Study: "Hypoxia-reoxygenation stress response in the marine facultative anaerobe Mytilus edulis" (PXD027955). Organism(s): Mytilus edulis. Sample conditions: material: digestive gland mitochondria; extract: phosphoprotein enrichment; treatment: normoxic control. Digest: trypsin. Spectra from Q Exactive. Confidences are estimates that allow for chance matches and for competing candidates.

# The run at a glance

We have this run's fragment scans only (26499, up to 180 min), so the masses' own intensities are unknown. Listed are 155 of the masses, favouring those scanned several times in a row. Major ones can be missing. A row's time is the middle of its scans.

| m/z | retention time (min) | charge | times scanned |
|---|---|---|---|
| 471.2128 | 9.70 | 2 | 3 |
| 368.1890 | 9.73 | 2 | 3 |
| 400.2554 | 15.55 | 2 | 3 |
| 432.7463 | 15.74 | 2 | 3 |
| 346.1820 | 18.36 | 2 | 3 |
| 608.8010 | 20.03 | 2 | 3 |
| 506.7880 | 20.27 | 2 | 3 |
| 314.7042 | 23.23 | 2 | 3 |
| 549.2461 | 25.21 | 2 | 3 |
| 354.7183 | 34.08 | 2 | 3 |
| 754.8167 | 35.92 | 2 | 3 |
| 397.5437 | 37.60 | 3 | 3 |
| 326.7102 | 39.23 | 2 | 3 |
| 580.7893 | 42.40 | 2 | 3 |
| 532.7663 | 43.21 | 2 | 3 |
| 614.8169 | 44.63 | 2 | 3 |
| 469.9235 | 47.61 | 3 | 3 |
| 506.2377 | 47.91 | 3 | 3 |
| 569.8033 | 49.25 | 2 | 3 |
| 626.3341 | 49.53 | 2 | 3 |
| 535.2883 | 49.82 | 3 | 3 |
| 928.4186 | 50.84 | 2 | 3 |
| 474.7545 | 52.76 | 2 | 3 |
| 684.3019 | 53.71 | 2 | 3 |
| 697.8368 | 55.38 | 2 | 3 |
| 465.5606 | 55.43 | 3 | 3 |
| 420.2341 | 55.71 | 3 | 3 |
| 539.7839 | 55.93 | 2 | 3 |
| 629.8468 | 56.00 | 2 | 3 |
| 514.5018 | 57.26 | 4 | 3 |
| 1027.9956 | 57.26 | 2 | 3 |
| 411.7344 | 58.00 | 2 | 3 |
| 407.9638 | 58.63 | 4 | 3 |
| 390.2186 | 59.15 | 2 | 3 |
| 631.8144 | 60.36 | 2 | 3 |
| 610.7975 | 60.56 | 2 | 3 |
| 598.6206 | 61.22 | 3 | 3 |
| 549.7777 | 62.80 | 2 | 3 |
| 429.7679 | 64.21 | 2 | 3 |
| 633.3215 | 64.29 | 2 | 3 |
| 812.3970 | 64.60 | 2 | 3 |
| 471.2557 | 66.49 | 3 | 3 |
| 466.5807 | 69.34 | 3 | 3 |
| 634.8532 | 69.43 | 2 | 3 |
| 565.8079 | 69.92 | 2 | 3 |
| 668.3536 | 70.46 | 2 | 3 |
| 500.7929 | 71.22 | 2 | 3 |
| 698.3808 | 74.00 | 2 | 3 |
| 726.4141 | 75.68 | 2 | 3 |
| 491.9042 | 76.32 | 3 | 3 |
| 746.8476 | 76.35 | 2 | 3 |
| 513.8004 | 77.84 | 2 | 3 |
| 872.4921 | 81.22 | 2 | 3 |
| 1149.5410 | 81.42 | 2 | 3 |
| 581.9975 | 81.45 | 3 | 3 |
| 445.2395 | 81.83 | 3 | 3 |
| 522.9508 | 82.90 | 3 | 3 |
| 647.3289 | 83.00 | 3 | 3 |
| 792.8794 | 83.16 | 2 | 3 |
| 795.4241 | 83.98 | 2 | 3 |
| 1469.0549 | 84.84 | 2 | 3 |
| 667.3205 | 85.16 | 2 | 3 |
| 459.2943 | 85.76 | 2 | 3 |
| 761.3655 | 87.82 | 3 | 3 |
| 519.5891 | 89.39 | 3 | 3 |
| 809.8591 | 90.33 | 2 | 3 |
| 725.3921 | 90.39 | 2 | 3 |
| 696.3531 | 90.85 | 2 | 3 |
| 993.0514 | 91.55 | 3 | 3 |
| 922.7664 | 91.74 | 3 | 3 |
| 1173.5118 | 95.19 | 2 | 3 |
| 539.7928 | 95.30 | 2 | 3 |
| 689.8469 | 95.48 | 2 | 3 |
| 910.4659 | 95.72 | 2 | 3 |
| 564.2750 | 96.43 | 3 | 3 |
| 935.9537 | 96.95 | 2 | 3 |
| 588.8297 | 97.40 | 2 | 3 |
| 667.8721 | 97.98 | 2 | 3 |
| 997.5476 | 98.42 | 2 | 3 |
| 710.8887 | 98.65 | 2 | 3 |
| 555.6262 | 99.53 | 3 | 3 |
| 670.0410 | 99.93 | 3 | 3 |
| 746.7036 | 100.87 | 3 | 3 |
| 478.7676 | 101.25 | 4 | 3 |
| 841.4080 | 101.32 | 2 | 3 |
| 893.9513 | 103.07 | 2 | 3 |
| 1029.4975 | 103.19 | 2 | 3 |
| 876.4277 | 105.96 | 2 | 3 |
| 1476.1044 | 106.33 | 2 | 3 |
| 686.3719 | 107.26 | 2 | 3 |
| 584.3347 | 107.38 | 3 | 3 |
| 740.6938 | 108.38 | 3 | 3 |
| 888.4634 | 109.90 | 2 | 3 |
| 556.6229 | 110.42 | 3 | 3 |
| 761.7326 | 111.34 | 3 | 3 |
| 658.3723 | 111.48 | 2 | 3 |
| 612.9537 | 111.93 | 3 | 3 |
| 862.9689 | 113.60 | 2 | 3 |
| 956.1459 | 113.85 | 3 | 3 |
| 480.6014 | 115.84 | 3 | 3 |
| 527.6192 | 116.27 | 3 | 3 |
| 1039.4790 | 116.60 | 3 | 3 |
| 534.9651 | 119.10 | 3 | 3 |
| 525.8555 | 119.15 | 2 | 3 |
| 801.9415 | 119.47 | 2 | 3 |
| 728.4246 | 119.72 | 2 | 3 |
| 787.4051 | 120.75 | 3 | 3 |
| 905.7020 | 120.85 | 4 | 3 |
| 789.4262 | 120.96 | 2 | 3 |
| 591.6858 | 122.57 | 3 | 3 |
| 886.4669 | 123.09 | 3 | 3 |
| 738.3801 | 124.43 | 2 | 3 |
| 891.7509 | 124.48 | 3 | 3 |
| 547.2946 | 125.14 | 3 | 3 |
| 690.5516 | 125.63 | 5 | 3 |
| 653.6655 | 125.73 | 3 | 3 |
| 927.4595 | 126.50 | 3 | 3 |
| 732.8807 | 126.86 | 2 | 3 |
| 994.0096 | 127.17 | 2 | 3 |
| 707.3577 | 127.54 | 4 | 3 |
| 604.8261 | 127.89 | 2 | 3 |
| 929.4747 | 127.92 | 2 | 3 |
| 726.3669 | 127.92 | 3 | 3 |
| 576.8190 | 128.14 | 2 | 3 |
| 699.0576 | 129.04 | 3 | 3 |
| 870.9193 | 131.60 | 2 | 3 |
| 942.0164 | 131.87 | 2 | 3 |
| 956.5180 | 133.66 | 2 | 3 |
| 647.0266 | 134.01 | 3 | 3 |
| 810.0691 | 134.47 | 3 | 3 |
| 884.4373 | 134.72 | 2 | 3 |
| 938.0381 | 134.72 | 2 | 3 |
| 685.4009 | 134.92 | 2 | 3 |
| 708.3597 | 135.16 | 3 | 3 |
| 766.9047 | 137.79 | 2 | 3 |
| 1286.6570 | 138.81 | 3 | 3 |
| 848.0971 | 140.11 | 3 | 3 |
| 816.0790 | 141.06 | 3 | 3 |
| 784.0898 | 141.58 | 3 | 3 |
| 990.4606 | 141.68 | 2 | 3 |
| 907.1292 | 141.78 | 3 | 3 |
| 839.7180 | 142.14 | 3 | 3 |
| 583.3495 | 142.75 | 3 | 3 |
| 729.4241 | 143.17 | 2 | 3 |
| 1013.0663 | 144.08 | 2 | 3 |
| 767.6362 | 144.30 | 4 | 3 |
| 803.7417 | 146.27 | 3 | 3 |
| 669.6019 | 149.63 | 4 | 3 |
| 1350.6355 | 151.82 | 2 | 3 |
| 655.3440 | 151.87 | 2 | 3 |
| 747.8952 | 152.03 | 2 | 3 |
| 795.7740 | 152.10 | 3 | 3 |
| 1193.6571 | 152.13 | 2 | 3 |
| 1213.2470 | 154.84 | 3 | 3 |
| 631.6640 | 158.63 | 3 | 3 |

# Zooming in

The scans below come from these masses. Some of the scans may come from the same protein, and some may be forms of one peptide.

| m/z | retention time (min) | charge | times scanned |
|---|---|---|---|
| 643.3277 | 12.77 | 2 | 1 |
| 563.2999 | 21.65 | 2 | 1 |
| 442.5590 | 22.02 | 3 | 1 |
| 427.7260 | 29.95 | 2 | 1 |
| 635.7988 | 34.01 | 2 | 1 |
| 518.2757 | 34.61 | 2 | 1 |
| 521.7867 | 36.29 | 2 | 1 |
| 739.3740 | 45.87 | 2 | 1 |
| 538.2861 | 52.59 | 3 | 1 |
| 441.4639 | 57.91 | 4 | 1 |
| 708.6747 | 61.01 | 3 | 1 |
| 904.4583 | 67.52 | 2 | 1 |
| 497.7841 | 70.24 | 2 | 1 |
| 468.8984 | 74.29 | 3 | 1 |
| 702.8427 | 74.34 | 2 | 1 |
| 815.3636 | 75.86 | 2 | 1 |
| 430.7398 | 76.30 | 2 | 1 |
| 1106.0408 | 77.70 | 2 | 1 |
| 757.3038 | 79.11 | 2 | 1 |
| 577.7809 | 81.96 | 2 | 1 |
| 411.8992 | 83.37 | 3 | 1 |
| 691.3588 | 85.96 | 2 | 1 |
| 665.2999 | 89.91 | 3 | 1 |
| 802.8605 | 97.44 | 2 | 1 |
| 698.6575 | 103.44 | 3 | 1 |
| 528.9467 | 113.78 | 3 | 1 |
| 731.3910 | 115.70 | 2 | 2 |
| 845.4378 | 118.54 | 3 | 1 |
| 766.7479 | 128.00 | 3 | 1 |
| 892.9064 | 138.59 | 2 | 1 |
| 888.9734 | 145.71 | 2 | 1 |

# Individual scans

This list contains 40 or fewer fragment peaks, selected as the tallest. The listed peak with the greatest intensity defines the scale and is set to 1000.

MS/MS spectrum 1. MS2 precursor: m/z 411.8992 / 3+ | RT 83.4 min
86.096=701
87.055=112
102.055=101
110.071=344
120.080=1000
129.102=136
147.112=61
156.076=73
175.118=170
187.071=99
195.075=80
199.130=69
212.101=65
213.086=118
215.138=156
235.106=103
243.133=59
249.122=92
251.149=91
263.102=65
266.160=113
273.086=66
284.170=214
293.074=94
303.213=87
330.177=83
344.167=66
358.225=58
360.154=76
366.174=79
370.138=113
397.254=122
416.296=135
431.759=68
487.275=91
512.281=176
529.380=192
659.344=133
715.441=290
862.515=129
Marked peaks: 120.080 is imm(F), 86.096 is imm(L/I), 715.441 is y6, 529.380 is y4, 175.118 is y1, 215.138 is a2, 416.296 is y3, 862.515 is y7, 102.055 is imm(E), 187.071 is internal-GE, 487.275 is y8-H2O 2+, 303.213 is y2, 431.759 is y7 2+, 243.133 is b2, 358.225 is y6 2+
Candidate: LEEFGELLKR
How sure: high, 99%
Runners-up: none

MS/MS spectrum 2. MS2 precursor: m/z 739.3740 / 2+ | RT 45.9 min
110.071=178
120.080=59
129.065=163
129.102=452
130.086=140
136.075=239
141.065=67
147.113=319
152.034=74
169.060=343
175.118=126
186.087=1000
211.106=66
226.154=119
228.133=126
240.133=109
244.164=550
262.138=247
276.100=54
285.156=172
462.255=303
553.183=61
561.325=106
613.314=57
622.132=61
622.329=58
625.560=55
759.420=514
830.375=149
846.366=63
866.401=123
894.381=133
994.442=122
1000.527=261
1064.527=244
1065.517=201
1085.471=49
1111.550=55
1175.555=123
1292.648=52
Marked peaks: 186.087 is b2, 759.420 is y7, 129.102 is y1-H2O, 169.060 is b2-NH3, 147.113 is y1, 462.255 is y4, 1000.527 is y10-CH4SO, 262.138 is y2, 1064.527 is y10, 285.156 is b3, 130.086 is y1-NH3, 228.133 is internal-QV, 1175.555 is y11-NH3, 561.325 is y5, 613.314 is internal-PTVSID
Candidate: GQVQGTM(+15.99)PTVSIDK with an M+1 precursor
How sure: high, 98%
Runners-up: none

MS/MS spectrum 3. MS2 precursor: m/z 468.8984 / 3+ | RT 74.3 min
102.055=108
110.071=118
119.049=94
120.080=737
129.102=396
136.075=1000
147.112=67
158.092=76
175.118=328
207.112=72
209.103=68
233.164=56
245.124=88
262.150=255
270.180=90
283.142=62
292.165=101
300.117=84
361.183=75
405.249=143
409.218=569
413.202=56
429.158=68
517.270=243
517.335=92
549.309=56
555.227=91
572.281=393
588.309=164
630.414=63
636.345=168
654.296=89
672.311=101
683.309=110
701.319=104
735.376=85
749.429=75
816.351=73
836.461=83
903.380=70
Marked peaks: 136.075 is imm(Y), 120.080 is imm(F), 409.218 is y3, 572.281 is y4, 175.118 is y1, 262.150 is y2, 405.249 is b3, 683.309 is y5-H2O, 102.055 is imm(E), 701.319 is y5, 292.165 is b2, 245.124 is y2-NH3, 300.117 is internal-PSD, 158.092 is y1-NH3, 816.351 is y6, 903.380 is y7, 429.158 is internal-PSDE, 413.202 is internal-LPSD
Candidate: YKLPSDEYFSR
How sure: high, 98%
Runners-up: none

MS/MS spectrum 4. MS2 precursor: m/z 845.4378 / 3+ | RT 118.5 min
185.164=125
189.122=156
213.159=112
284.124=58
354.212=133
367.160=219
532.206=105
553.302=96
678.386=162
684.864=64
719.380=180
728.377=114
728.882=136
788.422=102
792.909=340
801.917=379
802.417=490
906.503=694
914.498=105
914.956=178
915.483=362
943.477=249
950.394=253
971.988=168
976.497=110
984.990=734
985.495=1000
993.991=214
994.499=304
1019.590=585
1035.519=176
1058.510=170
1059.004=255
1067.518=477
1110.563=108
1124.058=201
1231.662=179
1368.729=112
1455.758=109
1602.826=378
Marked peaks: 985.495 is b19-NH3 2+, 984.990 is b19-H2O 2+, 906.503 is b9, 1019.590 is b10, 802.417 is b15 2+ 13C, 1067.518 is b20 2+, 801.917 is b15 2+, 1602.826 is b15, 792.909 is b15-H2O 2+, 994.499 is b19 2+ 13C, 1059.004 is b20-NH3 2+, 943.477 is b18 2+, 993.991 is b19 2+, 1124.058 is b21 2+, 719.380 is b14-H2O 2+, 1231.662 is b12, 914.956 is b17 2+, 1058.510 is b20-H2O 2+, 678.386 is b7, 189.122 is y2, 728.882 is b14 2+ 13C, 354.212 is b4, 185.164 is internal-LV-CO, 728.377 is b14 2+, 1368.729 is b13, 213.159 is internal-LV, 1455.758 is b14, 532.206 is internal-PEGTM(+15.99), 684.864 is b13 2+, 284.124 is internal-PEG
Candidate: KGPAPLNLDIPDHSFPEGTM(+15.99)LVIG
How sure: high, 99%
Runners-up: none

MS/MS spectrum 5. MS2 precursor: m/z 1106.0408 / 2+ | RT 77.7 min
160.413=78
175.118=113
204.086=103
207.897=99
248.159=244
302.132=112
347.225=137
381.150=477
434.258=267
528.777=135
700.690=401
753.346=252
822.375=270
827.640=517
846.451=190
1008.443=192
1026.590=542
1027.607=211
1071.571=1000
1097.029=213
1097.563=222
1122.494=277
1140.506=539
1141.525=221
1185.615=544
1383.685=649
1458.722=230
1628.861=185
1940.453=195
Marked peaks: 1071.571 is y11, 1185.615 is y12, 1140.506 is b10, 381.150 is b3, 1122.494 is b10-H2O, 822.375 is b8-H2O, 434.258 is y4, 753.346 is b7, 248.159 is y2, 1458.722 is y14, 1097.029 is precursor-H2O 2+, 1008.443 is b9-H2O, 846.451 is y9, 347.225 is y3
Candidate: ENHTTGLSWNPQGGNALSVTK
How sure: fairly high, 90%
Runners-up: none

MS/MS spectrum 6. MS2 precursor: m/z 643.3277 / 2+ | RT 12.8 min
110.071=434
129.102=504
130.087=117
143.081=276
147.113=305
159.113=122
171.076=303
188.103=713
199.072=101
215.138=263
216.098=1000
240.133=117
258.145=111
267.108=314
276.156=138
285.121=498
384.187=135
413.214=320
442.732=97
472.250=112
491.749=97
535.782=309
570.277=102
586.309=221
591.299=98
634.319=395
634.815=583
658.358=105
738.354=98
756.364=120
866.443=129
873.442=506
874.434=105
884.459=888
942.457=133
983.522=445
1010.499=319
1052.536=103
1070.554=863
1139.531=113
Marked peaks: 216.098 is b2, 884.459 is y7, 1070.554 is y9, 188.103 is a2, 634.815 is precursor-NH3 2+, 873.442 is b8, 129.102 is y1-H2O, 285.121 is b3-H2O, 983.522 is y8, 110.071 is imm(H), 634.319 is precursor-H2O 2+, 413.214 is y3, 1010.499 is b9, 267.108 is internal-HE, 535.782 is y9 2+, 147.113 is y1, 586.309 is y10 2+, 276.156 is y2, 384.187 is b4-H2O, 866.443 is y7-H2O, 130.087 is y1-NH3, 1139.531 is b10, 472.250 is internal-SLRD, 258.145 is y2-H2O, 1052.536 is y9-H2O, 570.277 is b10 2+, 199.072 is b2-NH3, 442.732 is y7 2+
Candidate: NTSVSLRDHEK
How sure: high, 99%
Runners-up: none

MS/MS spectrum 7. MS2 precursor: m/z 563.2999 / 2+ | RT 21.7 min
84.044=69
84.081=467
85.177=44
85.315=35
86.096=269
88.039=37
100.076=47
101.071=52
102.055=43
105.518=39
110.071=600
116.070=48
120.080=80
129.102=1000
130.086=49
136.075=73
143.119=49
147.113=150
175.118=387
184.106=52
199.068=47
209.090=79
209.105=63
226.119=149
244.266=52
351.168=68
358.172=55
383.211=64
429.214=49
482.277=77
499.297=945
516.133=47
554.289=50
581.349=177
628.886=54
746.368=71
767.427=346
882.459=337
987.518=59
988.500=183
Marked peaks: 110.071 is imm(H), 84.081 is imm(K-NH3), 175.118 is y1, 767.427 is y6, 882.459 is y7, 581.349 is y5, 226.119 is b2-NH3, 482.277 is y4, 383.211 is y3, 358.172 is b3, 554.289 is precursor-NH3 2+, 88.039 is imm(D)
Candidate: NKDWVVHAR with an M+1 precursor
How sure: high, 99%
Runners-up: none

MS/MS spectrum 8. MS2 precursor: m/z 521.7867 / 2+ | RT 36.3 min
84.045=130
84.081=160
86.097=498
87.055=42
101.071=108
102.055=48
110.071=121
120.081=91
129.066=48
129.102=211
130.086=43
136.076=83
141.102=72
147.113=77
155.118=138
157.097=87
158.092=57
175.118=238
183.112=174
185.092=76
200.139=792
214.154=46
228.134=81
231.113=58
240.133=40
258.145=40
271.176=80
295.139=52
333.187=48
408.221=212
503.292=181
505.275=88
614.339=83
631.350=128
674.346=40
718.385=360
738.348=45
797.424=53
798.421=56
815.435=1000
Marked peaks: 815.435 is y8, 200.139 is a2, 86.097 is imm(L/I), 718.385 is y7, 175.118 is y1, 408.221 is y8 2+, 503.292 is y5, 84.045 is imm(Q-NH3), 631.350 is y6, 101.071 is imm(Q), 157.097 is internal-PS-CO, 228.134 is b2, 185.092 is internal-PS, 158.092 is y1-NH3, 797.424 is y8-H2O, 333.187 is y3, 87.055 is a1
Candidate: NIPSQGLASR
How sure: high, 99%
Runners-up: none

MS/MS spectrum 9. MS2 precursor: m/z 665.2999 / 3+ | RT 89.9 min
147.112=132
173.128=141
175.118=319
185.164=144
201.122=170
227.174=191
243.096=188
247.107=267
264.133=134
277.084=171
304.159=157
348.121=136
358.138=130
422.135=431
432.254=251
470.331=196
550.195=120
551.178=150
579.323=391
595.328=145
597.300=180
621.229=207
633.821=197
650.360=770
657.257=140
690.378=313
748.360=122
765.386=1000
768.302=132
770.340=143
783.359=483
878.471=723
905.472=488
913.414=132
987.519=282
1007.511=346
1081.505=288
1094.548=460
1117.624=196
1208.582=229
Marked peaks: 765.386 is y6, 650.360 is y5, 878.471 is y7, 1094.548 is y9, 422.135 is b3-NH3, 579.323 is y4, 1007.511 is y8, 175.118 is y1, 432.254 is y3, 1208.582 is y10, 621.229 is b5-H2O, 277.084 is internal-M(+15.99)E, 304.159 is y2, 551.178 is b4-NH3, 348.121 is internal-M(+15.99)EA, 264.133 is a2, 768.302 is b6-H2O, 748.360 is y6-NH3, 550.195 is b4-H2O
Candidate: QYM(+15.99)EAFNSELDAFKER
How sure: high, 99%
Runners-up: none

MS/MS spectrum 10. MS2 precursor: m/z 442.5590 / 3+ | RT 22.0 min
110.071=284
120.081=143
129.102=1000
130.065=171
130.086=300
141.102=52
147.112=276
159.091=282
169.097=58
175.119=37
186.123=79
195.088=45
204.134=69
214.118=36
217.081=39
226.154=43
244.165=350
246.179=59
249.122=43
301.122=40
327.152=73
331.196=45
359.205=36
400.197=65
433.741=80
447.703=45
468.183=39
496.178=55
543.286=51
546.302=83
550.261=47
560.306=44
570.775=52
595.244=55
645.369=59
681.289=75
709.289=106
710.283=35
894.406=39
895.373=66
Marked peaks: 129.102 is y1-H2O, 130.086 is y1-NH3, 110.071 is imm(H), 159.091 is imm(W), 147.112 is y1, 546.302 is y4, 186.123 is b2, 681.289 is b6, 400.197 is internal-VNW, 246.179 is y2, 645.369 is y5, 169.097 is b2-NH3, 496.178 is internal-DENH, 570.775 is y9 2+, 447.703 is b8 2+, 894.406 is b8
Candidate: GKDENHVNWVK
How sure: high, 99%
Runners-up: none

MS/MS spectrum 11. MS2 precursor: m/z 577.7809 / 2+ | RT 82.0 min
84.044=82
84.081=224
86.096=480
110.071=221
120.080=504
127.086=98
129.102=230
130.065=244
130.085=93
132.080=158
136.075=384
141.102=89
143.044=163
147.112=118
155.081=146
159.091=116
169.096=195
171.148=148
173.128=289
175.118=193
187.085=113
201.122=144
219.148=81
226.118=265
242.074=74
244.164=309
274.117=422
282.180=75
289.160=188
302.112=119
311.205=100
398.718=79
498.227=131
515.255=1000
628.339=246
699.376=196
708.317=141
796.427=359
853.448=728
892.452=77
Marked peaks: 515.255 is y4, 853.448 is y8, 86.096 is imm(L/I), 274.117 is a2, 796.427 is y7, 226.118 is internal-GPA, 628.339 is y5, 699.376 is y6, 169.096 is internal-PA, 175.118 is y1, 289.160 is y2, 155.081 is internal-GP, 498.227 is y4-NH3, 302.112 is b2, 159.091 is imm(W), 127.086 is internal-GP-CO, 141.102 is internal-PA-CO, 84.044 is imm(E-H2O), 398.718 is y7 2+, 282.180 is internal-PAL
Candidate: DWGPALPENR
How sure: high, 99%
Runners-up: none

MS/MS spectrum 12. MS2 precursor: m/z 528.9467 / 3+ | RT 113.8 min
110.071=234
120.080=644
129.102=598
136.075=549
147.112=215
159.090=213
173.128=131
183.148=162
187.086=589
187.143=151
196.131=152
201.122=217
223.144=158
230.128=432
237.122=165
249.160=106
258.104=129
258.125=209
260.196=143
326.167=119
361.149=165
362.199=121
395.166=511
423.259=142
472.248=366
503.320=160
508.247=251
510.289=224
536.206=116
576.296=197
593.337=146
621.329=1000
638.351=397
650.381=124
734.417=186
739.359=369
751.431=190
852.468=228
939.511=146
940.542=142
Marked peaks: 129.102 is y1-H2O, 136.075 is imm(Y), 230.128 is a2, 638.351 is y5, 510.289 is y4, 201.122 is internal-LS, 147.112 is y1, 159.090 is imm(W), 258.125 is b2, 751.431 is y6, 361.149 is internal-WSS, 939.511 is y8, 260.196 is y2, 423.259 is y3, 173.128 is internal-LS-CO
Candidate: AWSSTLSTLQSYIK
How sure: high, 99%
Runners-up: none

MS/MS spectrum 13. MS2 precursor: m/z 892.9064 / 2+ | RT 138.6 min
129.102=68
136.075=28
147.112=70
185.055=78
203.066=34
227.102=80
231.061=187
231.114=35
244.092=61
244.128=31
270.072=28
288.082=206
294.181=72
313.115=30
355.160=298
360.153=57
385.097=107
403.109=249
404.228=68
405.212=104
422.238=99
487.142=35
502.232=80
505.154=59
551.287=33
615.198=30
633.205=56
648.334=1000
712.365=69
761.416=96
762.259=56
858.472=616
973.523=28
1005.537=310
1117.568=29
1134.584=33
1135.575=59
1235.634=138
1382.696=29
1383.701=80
Marked peaks: 648.334 is y5, 858.472 is y7, 1005.537 is y8, 355.160 is internal-PEQ, 403.109 is b4, 288.082 is b3, 231.061 is b2, 1235.634 is y10, 385.097 is b4-H2O, 405.212 is y3-NH3, 422.238 is y3, 761.416 is y6, 502.232 is internal-PEQF, 227.102 is internal-PE, 294.181 is y2, 147.112 is y1, 712.365 is internal-PLPEQF, 129.102 is y1-H2O, 404.228 is y3-H2O, 762.259 is b7-H2O, 203.066 is a2, 551.287 is y4, 1134.584 is y9, 1382.696 is y11, 270.072 is b3-H2O
Candidate: DDGDFTEFPLPEQFK
How sure: high, 99%
Runners-up: none

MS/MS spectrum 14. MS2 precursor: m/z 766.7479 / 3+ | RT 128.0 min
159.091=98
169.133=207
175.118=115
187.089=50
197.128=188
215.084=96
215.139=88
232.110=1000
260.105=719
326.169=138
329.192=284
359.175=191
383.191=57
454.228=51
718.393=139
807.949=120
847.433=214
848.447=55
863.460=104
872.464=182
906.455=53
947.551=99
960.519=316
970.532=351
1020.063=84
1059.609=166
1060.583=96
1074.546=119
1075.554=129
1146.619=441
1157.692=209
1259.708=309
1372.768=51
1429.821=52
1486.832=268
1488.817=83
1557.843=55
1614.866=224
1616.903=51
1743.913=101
Marked peaks: 232.110 is a2, 260.105 is b2, 1146.619 is y10, 970.532 is y19 2+, 960.519 is y8, 1259.708 is y11, 329.192 is y3, 1486.832 is y14, 1614.866 is y16, 847.433 is y7, 169.133 is internal-VP-CO, 359.175 is b3, 197.128 is internal-VP, 872.464 is y17 2+, 718.393 is y6, 326.169 is internal-PVE, 807.949 is y16 2+, 175.118 is y1, 863.460 is y17-H2O 2+, 1743.913 is y17, 1060.583 is y21-H2O 2+, 1020.063 is y20 2+, 383.191 is internal-PVEG, 1429.821 is y13, 454.228 is internal-PVEGA, 1372.768 is y12
Candidate: C(+57.02)VVPVEGAGGLLSVLEFNKPGR
How sure: high, 99%
Runners-up: none

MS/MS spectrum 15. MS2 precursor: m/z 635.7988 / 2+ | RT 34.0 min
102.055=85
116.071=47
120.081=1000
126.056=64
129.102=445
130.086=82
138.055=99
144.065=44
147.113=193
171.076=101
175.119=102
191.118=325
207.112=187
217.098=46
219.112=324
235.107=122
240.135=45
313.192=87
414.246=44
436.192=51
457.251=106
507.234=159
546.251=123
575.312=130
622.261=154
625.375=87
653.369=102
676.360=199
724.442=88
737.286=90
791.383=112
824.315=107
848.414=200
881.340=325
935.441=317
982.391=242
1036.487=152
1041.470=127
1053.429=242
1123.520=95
Marked peaks: 120.081 is imm(F), 129.102 is y1-H2O, 935.441 is y10, 848.414 is y9, 676.360 is y7, 147.113 is y1, 207.112 is a2, 1036.487 is y11, 575.312 is y6, 235.107 is b2, 791.383 is y8, 1123.520 is y12, 130.086 is y1-NH3, 217.098 is b2-H2O
Candidate: FSTSGDTGSGNIK
How sure: high, 99%
Runners-up: none

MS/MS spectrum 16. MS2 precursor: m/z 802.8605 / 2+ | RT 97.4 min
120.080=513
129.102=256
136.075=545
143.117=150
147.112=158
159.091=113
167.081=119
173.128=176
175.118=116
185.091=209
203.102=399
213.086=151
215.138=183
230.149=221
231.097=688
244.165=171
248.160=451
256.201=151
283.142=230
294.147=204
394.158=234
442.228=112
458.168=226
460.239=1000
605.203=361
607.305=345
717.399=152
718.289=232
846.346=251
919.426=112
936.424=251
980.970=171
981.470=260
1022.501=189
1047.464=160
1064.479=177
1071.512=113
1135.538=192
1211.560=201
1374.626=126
Marked peaks: 460.239 is y4, 231.097 is b2, 136.075 is imm(Y), 120.080 is imm(F), 248.160 is y2, 203.102 is a2, 607.305 is y5, 129.102 is y1-H2O, 936.424 is y8, 394.158 is b3, 230.149 is y2-H2O, 1211.560 is y10, 1064.479 is y9, 1047.464 is y9-NH3, 147.112 is y1, 213.086 is b2-H2O, 1374.626 is y11, 442.228 is y4-H2O
Candidate: TEYFQDDVFPDTK
How sure: high, 99%
Runners-up: none

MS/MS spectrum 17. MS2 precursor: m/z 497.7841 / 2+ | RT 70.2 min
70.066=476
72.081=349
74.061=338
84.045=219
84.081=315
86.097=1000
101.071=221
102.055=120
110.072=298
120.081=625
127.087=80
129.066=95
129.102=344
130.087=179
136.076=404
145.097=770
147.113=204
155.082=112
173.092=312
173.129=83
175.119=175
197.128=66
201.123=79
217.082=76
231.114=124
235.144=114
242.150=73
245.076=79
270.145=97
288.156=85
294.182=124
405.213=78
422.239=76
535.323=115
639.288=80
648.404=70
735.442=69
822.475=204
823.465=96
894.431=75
Marked peaks: 86.097 is imm(L/I), 145.097 is a2, 120.081 is imm(F), 129.102 is y1-H2O, 74.061 is a1, 84.081 is imm(K-NH3), 173.092 is b2, 101.071 is imm(Q), 84.045 is imm(Q-NH3), 147.113 is y1, 822.475 is y7, 130.087 is y1-NH3, 294.182 is y2, 535.323 is y4, 155.082 is b2-H2O, 270.145 is internal-SSL-H2O, 288.156 is internal-SSL, 173.129 is internal-SL-CO, 201.123 is internal-SL, 405.213 is y3-NH3, 422.239 is y3, 242.150 is internal-LQ, 648.404 is y5, 735.442 is y6
Candidate: TASSLLQFK
How sure: high, 99%
Runners-up: none

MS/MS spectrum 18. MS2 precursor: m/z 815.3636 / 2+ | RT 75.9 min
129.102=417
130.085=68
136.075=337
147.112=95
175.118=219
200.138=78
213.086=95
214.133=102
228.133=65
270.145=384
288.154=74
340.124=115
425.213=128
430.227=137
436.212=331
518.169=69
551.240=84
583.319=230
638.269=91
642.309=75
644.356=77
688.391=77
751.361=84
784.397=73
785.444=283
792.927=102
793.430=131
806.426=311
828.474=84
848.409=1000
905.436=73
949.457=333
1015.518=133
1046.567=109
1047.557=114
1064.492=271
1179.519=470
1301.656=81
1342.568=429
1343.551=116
Marked peaks: 848.409 is y8, 1179.519 is y11, 1342.568 is y12, 270.145 is b3-H2O, 136.075 is imm(Y), 949.457 is y9, 436.212 is y4, 1064.492 is y10, 175.118 is y1, 638.269 is y6, 551.240 is y5, 751.361 is y7, 288.154 is b3
Candidate: SSIYDDTPISDSSSR
How sure: high, 99%
Runners-up: none

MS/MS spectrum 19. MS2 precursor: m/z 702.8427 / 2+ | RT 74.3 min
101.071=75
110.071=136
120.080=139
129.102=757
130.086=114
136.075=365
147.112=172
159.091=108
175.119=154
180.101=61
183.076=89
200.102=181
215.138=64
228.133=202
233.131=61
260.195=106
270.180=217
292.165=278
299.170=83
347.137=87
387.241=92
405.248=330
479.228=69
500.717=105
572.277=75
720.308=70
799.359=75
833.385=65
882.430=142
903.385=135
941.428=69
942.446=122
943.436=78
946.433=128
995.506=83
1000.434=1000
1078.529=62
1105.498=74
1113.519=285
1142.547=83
Same neutral mass as scan 3, in a different charge state and at about the same time. Shared peaks include scan 3's b2, b3, y1, y4 and y7.
Marked peaks: 1000.434 is y8, 136.075 is imm(Y), 405.248 is b3, 1113.519 is y9, 292.165 is b2, 175.119 is y1, 120.080 is imm(F), 903.385 is y7, 500.717 is y8 2+, 387.241 is b3-H2O, 572.277 is y4
Candidate: YKLPSDEYFSR
How sure: high, 99%
Runners-up: none

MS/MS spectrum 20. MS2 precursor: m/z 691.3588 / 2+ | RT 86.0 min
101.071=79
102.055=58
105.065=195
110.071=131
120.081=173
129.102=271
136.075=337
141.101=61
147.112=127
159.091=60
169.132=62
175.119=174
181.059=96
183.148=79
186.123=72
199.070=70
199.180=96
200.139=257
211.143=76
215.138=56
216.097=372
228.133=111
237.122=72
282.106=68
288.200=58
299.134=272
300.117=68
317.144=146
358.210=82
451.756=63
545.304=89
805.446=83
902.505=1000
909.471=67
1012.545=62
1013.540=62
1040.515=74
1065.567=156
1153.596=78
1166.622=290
Marked peaks: 902.505 is y7, 216.097 is b2, 136.075 is imm(Y), 1166.622 is y9, 299.134 is b3-H2O, 175.119 is y1, 120.081 is imm(F), 1065.567 is y8, 317.144 is b3, 545.304 is y4, 805.446 is y6, 358.210 is internal-PLF, 101.071 is imm(Q), 183.148 is internal-PL-CO, 211.143 is internal-PL, 199.070 is b2-NH3, 300.117 is b3-NH3, 451.756 is y7 2+, 102.055 is imm(E)
Candidate: SQTYPLFIQER
How sure: high, 99%
Runners-up: none

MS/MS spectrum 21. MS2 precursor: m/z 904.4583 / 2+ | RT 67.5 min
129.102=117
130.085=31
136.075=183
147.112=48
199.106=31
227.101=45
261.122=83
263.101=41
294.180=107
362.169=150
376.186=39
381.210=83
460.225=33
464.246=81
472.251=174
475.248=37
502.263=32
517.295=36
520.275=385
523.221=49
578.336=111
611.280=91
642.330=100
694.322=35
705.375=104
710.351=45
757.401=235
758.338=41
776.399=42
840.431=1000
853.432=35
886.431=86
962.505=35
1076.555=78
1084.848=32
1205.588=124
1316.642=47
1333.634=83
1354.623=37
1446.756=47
Marked peaks: 136.075 is imm(Y), 362.169 is b3, 1205.588 is y11, 129.102 is y1-H2O, 705.375 is y6, 1333.634 is y12, 1076.555 is y10, 147.112 is y1, 1316.642 is y12-NH3, 1446.756 is y13, 776.399 is y7, 475.248 is b4, 517.295 is y4, 962.505 is y9, 502.263 is internal-PYLQ, 130.085 is y1-NH3, 199.106 is b2
Candidate: TPYLQENSVASTEQIK
How sure: high, 99%
Runners-up: none

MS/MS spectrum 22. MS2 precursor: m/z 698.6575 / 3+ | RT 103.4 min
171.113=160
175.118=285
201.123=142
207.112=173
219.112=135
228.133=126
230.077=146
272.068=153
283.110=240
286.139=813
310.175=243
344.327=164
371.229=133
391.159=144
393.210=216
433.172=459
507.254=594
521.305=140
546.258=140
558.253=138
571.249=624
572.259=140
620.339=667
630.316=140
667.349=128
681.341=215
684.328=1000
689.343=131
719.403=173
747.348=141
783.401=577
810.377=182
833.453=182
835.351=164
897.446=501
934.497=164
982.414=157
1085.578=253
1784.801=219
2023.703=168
Marked peaks: 684.328 is y5, 286.139 is b3, 620.339 is y5-CH4SO, 571.249 is y4, 507.254 is y4-CH4SO, 783.401 is y6, 897.446 is y7, 433.172 is internal-GDIM(+15.99), 310.175 is y2, 1784.801 is b16, 393.210 is y3-CH4SO, 833.453 is y7-CH4SO, 719.403 is y6-CH4SO, 835.351 is b8, 934.497 is y8-CH4SO, 171.113 is b2, 982.414 is b9, 630.316 is y10 2+, 546.258 is b5, 228.133 is internal-LN
Candidate: IGDIM(+15.99)SDSFNTNVLNM(+15.99)YK
How sure: high, 99%
Runners-up: none

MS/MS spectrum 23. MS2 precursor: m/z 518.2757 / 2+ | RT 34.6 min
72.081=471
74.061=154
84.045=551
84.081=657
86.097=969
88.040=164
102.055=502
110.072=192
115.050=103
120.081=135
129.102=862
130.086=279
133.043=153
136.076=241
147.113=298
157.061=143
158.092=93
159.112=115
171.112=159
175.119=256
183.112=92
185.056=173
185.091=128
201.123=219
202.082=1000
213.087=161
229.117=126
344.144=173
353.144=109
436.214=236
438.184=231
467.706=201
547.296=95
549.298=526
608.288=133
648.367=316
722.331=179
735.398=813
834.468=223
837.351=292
Marked peaks: 202.082 is b2, 86.097 is imm(L/I), 735.398 is y7, 549.298 is y5, 72.081 is imm(V), 648.367 is y6, 175.119 is y1, 436.214 is y4, 834.468 is y8, 201.123 is internal-LS, 185.056 is b2-NH3, 158.092 is y1-NH3, 183.112 is internal-LS-H2O
Candidate: SNVSVLSSSR
How sure: high, 99%
Runners-up: none

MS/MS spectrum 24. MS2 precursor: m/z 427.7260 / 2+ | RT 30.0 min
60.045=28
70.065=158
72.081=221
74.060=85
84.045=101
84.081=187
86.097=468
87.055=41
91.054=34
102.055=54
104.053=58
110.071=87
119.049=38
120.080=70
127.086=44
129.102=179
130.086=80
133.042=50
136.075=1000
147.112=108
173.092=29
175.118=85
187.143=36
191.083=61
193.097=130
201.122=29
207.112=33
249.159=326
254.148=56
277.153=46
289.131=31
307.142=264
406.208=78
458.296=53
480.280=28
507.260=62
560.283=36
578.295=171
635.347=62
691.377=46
Marked peaks: 136.075 is imm(Y), 86.097 is imm(L/I), 249.159 is a2, 307.142 is y2, 72.081 is imm(V), 84.081 is imm(K-NH3), 129.102 is y1-H2O, 578.295 is y5, 147.112 is y1, 74.060 is imm(T), 130.086 is y1-NH3, 406.208 is y3, 507.260 is y4, 133.042 is imm(C(cam)), 691.377 is y6, 277.153 is b2, 560.283 is y5-H2O, 289.131 is y2-H2O, 173.092 is internal-AT, 201.122 is internal-TV
Candidate: YLATVC(+57.02)K
How sure: high, 99%
Runners-up: none

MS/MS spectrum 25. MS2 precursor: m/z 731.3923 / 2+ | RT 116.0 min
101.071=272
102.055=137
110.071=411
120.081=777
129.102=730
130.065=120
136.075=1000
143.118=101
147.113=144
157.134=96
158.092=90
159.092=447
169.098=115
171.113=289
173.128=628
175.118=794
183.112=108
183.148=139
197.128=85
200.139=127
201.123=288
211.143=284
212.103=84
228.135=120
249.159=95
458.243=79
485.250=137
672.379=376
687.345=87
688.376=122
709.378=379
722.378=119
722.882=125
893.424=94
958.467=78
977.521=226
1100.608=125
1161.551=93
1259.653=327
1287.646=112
Marked peaks: no ion series assigned
Candidate: no confident match

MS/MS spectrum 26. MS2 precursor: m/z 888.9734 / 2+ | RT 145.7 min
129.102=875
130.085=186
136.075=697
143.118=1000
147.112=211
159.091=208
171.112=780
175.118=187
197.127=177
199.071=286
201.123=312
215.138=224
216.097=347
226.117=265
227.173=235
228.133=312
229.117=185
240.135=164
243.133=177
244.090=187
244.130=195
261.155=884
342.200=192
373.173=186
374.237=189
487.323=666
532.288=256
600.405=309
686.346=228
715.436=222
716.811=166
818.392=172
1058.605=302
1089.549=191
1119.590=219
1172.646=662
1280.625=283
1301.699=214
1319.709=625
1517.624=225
Marked peaks: 143.118 is a2, 261.155 is y2, 129.102 is y1-H2O, 171.112 is b2, 487.323 is y4, 1172.646 is y10, 1319.709 is y11, 216.097 is internal-NT, 228.133 is internal-IN, 201.123 is internal-ID-CO, 600.405 is y5, 1058.605 is y9, 227.173 is internal-LL, 215.138 is internal-LE-CO, 715.436 is y6, 1301.699 is y11-H2O, 147.112 is y1, 244.130 is y2-NH3, 342.200 is internal-IDL, 374.237 is y3, 130.085 is y1-NH3, 229.117 is internal-ID, 243.133 is internal-LE
Candidate: GLESAFNTEIDLLINK
How sure: high, 99%
Runners-up: none

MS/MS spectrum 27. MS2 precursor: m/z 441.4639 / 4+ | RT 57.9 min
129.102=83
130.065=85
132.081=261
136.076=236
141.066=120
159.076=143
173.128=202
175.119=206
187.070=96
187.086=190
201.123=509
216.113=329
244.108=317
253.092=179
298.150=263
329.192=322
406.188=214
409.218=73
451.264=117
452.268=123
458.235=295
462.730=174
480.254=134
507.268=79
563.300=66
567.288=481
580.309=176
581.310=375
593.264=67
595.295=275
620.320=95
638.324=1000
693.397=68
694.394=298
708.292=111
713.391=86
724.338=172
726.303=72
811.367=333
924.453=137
Marked peaks: 201.123 is a2, 811.367 is y7, 329.192 is y3, 458.235 is y4, 595.295 is y5, 298.150 is y5 2+, 406.188 is y7 2+, 175.119 is y1, 462.730 is y8 2+, 724.338 is y6, 924.453 is y8, 708.292 is b7-H2O, 726.303 is b7
Candidate: DIDHGTSILSEHEGPR
How sure: high, 99%
Runners-up: none

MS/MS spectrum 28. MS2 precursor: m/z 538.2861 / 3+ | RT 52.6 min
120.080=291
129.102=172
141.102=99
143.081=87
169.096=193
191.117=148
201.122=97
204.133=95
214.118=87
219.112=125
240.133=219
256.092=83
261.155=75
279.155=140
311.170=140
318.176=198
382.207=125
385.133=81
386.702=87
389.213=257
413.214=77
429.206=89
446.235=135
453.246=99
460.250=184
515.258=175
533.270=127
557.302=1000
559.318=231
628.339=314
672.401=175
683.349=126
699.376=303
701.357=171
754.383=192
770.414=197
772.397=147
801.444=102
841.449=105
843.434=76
Marked peaks: 120.080 is imm(F), 754.383 is b9, 129.102 is y1-H2O, 841.449 is y9-H2O, 453.246 is b6, 204.133 is y2, 214.118 is b3
Candidate: GGVAAPTAEGVFPPGTGK
How sure: low, 60%
Runners-up: none

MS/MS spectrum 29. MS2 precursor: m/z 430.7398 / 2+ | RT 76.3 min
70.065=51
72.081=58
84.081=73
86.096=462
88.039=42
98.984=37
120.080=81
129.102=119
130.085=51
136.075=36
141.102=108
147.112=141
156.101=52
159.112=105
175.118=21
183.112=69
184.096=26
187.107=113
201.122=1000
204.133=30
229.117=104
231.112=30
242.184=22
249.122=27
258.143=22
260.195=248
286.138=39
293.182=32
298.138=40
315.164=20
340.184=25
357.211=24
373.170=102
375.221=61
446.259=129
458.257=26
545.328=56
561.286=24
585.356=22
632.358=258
Marked peaks: 201.122 is a2, 86.096 is imm(L/I), 632.358 is y6, 260.195 is y2, 147.112 is y1, 446.259 is y4, 129.102 is y1-H2O, 187.107 is internal-SV, 159.112 is internal-SV-CO, 229.117 is b2, 373.170 is internal-SVAD, 84.081 is imm(K-NH3), 375.221 is y3, 72.081 is imm(V), 545.328 is y5, 130.085 is y1-NH3, 88.039 is a1, 298.138 is b3-H2O, 286.138 is internal-VAD, 357.211 is y3-H2O, 258.143 is internal-SVA, 242.184 is y2-H2O
Candidate: DLSVADLK
How sure: fairly high, 90%
Runners-up: none

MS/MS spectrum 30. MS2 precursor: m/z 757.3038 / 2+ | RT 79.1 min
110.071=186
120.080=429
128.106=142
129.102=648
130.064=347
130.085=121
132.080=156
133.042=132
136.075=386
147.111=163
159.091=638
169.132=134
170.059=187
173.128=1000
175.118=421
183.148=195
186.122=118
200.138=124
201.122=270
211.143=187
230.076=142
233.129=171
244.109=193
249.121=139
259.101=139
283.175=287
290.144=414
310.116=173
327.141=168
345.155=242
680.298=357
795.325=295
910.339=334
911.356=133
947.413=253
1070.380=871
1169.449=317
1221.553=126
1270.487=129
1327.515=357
Marked peaks: 173.128 is internal-TV-CO, 1070.380 is y8, 159.091 is imm(W), 120.080 is imm(F), 175.118 is y1, 290.144 is y2, 680.298 is y5, 1327.515 is y11, 910.339 is y7, 1169.449 is y9, 795.325 is y6, 201.122 is internal-TV, 345.155 is b3, 244.109 is b2, 327.141 is b3-H2O, 133.042 is imm(C(cam)), 1270.487 is y10
Candidate: WGTVC(+57.02)DDQFDDR
How sure: high, 99%
Runners-up: none

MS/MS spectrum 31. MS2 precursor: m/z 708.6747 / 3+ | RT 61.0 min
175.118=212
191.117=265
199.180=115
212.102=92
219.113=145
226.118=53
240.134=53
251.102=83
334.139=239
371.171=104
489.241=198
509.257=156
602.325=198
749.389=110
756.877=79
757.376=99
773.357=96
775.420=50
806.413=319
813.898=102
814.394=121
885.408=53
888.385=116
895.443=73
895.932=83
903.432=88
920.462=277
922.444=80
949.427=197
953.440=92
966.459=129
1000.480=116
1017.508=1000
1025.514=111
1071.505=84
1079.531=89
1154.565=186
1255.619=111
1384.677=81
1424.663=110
Marked peaks: 175.118 is y1, 949.427 is y15 2+, 966.459 is y7, 199.180 is a2, 1424.663 is y11, 1079.531 is y8, 885.408 is b15-NH3 2+
Candidate: IISEQESEEINKEEQYR
How sure: fairly high, 90%
Runners-up: none
Likely co-fragmented peptide: FADYNKETHPNGFLANER [z=3] - 219.113 is b2, 334.139 is b3, 489.241 is y4, 602.325 is y5, 749.389 is y6, 806.413 is y7, 1017.508 is y9, 1154.565 is y10, 1255.619 is y11

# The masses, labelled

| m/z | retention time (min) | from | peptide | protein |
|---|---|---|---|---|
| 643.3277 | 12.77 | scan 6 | NTSVSLRDHEK | FARP2 (A0A8S3SE99) |
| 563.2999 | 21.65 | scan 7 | NKDWVVHAR with an M+1 precursor | EMC7 (A0A8S3PMP3) |
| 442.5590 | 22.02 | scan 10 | GKDENHVNWVK | CAP1_2 (A0A8S3SJS5) |
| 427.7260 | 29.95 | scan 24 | YLATVC(+57.02)K | Coronin (A0A8S3Q202) |
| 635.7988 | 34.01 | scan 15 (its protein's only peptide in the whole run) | FSTSGDTGSGNIK | DNA sliding clamp PCNA (A0A8S3RR91) (rests on one peptide) |
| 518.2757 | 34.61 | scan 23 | SNVSVLSSSR | FARP2 (A0A8S3SE99) |
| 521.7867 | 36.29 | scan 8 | NIPSQGLASR | Uncharacterized protein (A0A8S3QHA3) |
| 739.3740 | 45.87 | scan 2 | GQVQGTM(+15.99)PTVSIDK with an M+1 precursor | CAP1_2 (A0A8S3SJS5) |
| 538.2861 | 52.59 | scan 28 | GGVAAPTAEGVFPPGTGK (uncertain) | DMBT1 (A0A8S3TWH2), if the peptide is right |
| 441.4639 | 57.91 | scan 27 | DIDHGTSILSEHEGPR | FARP2 (A0A8S3SE99) |
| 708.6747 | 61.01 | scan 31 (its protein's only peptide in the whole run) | IISEQESEEINKEEQYR | Caspase recruitment domain-containing protein (A0A8S3RBQ6) (rests on one peptide) |
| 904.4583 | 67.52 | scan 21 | TPYLQENSVASTEQIK | Coronin (A0A8S3Q202) |
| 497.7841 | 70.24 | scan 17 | TASSLLQFK | FARP2 (A0A8S3SE99) |
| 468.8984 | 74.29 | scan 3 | YKLPSDEYFSR | Transporter (A0A8S3R227) |
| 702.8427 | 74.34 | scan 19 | YKLPSDEYFSR | Transporter (A0A8S3R227) |
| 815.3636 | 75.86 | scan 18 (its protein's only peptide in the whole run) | SSIYDDTPISDSSSR | Rhotekin (A0A8S3R4T3) (rests on one peptide) |
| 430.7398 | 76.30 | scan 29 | DLSVADLK | - |
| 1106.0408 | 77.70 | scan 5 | ENHTTGLSWNPQGGNALSVTK | CAP1_2 (A0A8S3SJS5) |
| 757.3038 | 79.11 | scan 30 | WGTVC(+57.02)DDQFDDR | DMBT1 (A0A8S3TWH2) |
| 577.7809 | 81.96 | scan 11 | DWGPALPENR | Transporter (A0A8S3R227) |
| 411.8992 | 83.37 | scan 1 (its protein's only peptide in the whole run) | LEEFGELLKR | UspA domain-containing protein (A0A8S3QWC3) (rests on one peptide) |
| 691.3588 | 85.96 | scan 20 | SQTYPLFIQER | EMC7 (A0A8S3PMP3) |
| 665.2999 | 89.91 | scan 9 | QYM(+15.99)EAFNSELDAFKER | Hsp90 chaperone protein kinase-targeting subunit (A0A8S3QKN7) |
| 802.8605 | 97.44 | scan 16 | TEYFQDDVFPDTK | Coronin (A0A8S3Q202) |
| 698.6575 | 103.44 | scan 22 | IGDIM(+15.99)SDSFNTNVLNM(+15.99)YK | FARP2 (A0A8S3SE99) |
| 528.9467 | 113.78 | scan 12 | AWSSTLSTLQSYIK | CAP1_2 (A0A8S3SJS5) |
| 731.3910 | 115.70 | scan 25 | no label | - |
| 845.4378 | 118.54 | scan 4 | KGPAPLNLDIPDHSFPEGTM(+15.99)LVIG | Cytochrome b-c1 complex subunit Rieske, mitochondrial (A0A8S3V1V5) |
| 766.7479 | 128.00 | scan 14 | C(+57.02)VVPVEGAGGLLSVLEFNKPGR | Coronin (A0A8S3Q202) |
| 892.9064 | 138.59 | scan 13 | DDGDFTEFPLPEQFK | CAP1_2 (A0A8S3SJS5) |
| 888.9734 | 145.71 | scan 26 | GLESAFNTEIDLLINK | CYP46A1 (A0A8S3Q5S0) |

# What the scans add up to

- Scans 2, 5, 10, 12 and 13: 5 peptides of CAP1_2 (MEDL_35363, A0A8S3SJS5). These scans cover residues 856-901, 1092-1105 and 1137-1151 of its 1167 residues.
- Scans 3, 11 and 19: 2 peptides of Transporter (MEDL_17286, A0A8S3R227). These scans cover residues 219-229 and 606-615 of its 688 residues.
- Scans 6, 17, 22, 23 and 27: 5 peptides of FARP2 (MEDL_32706, A0A8S3SE99). These scans cover residues 33-58, 160-177, 307-315 and 428-438 of its 555 residues.
- Scans 7 and 20: 2 peptides of EMC7 (MEDL_524, A0A8S3PMP3). These scans cover residues 53-61 and 128-138 of its 229 residues.
- Scans 14, 16, 21 and 24: 4 peptides of Coronin (MEDL_4686, A0A8S3Q202). These scans cover residues 274-289, 481-502, 598-604 and 754-766 of its 861 residues.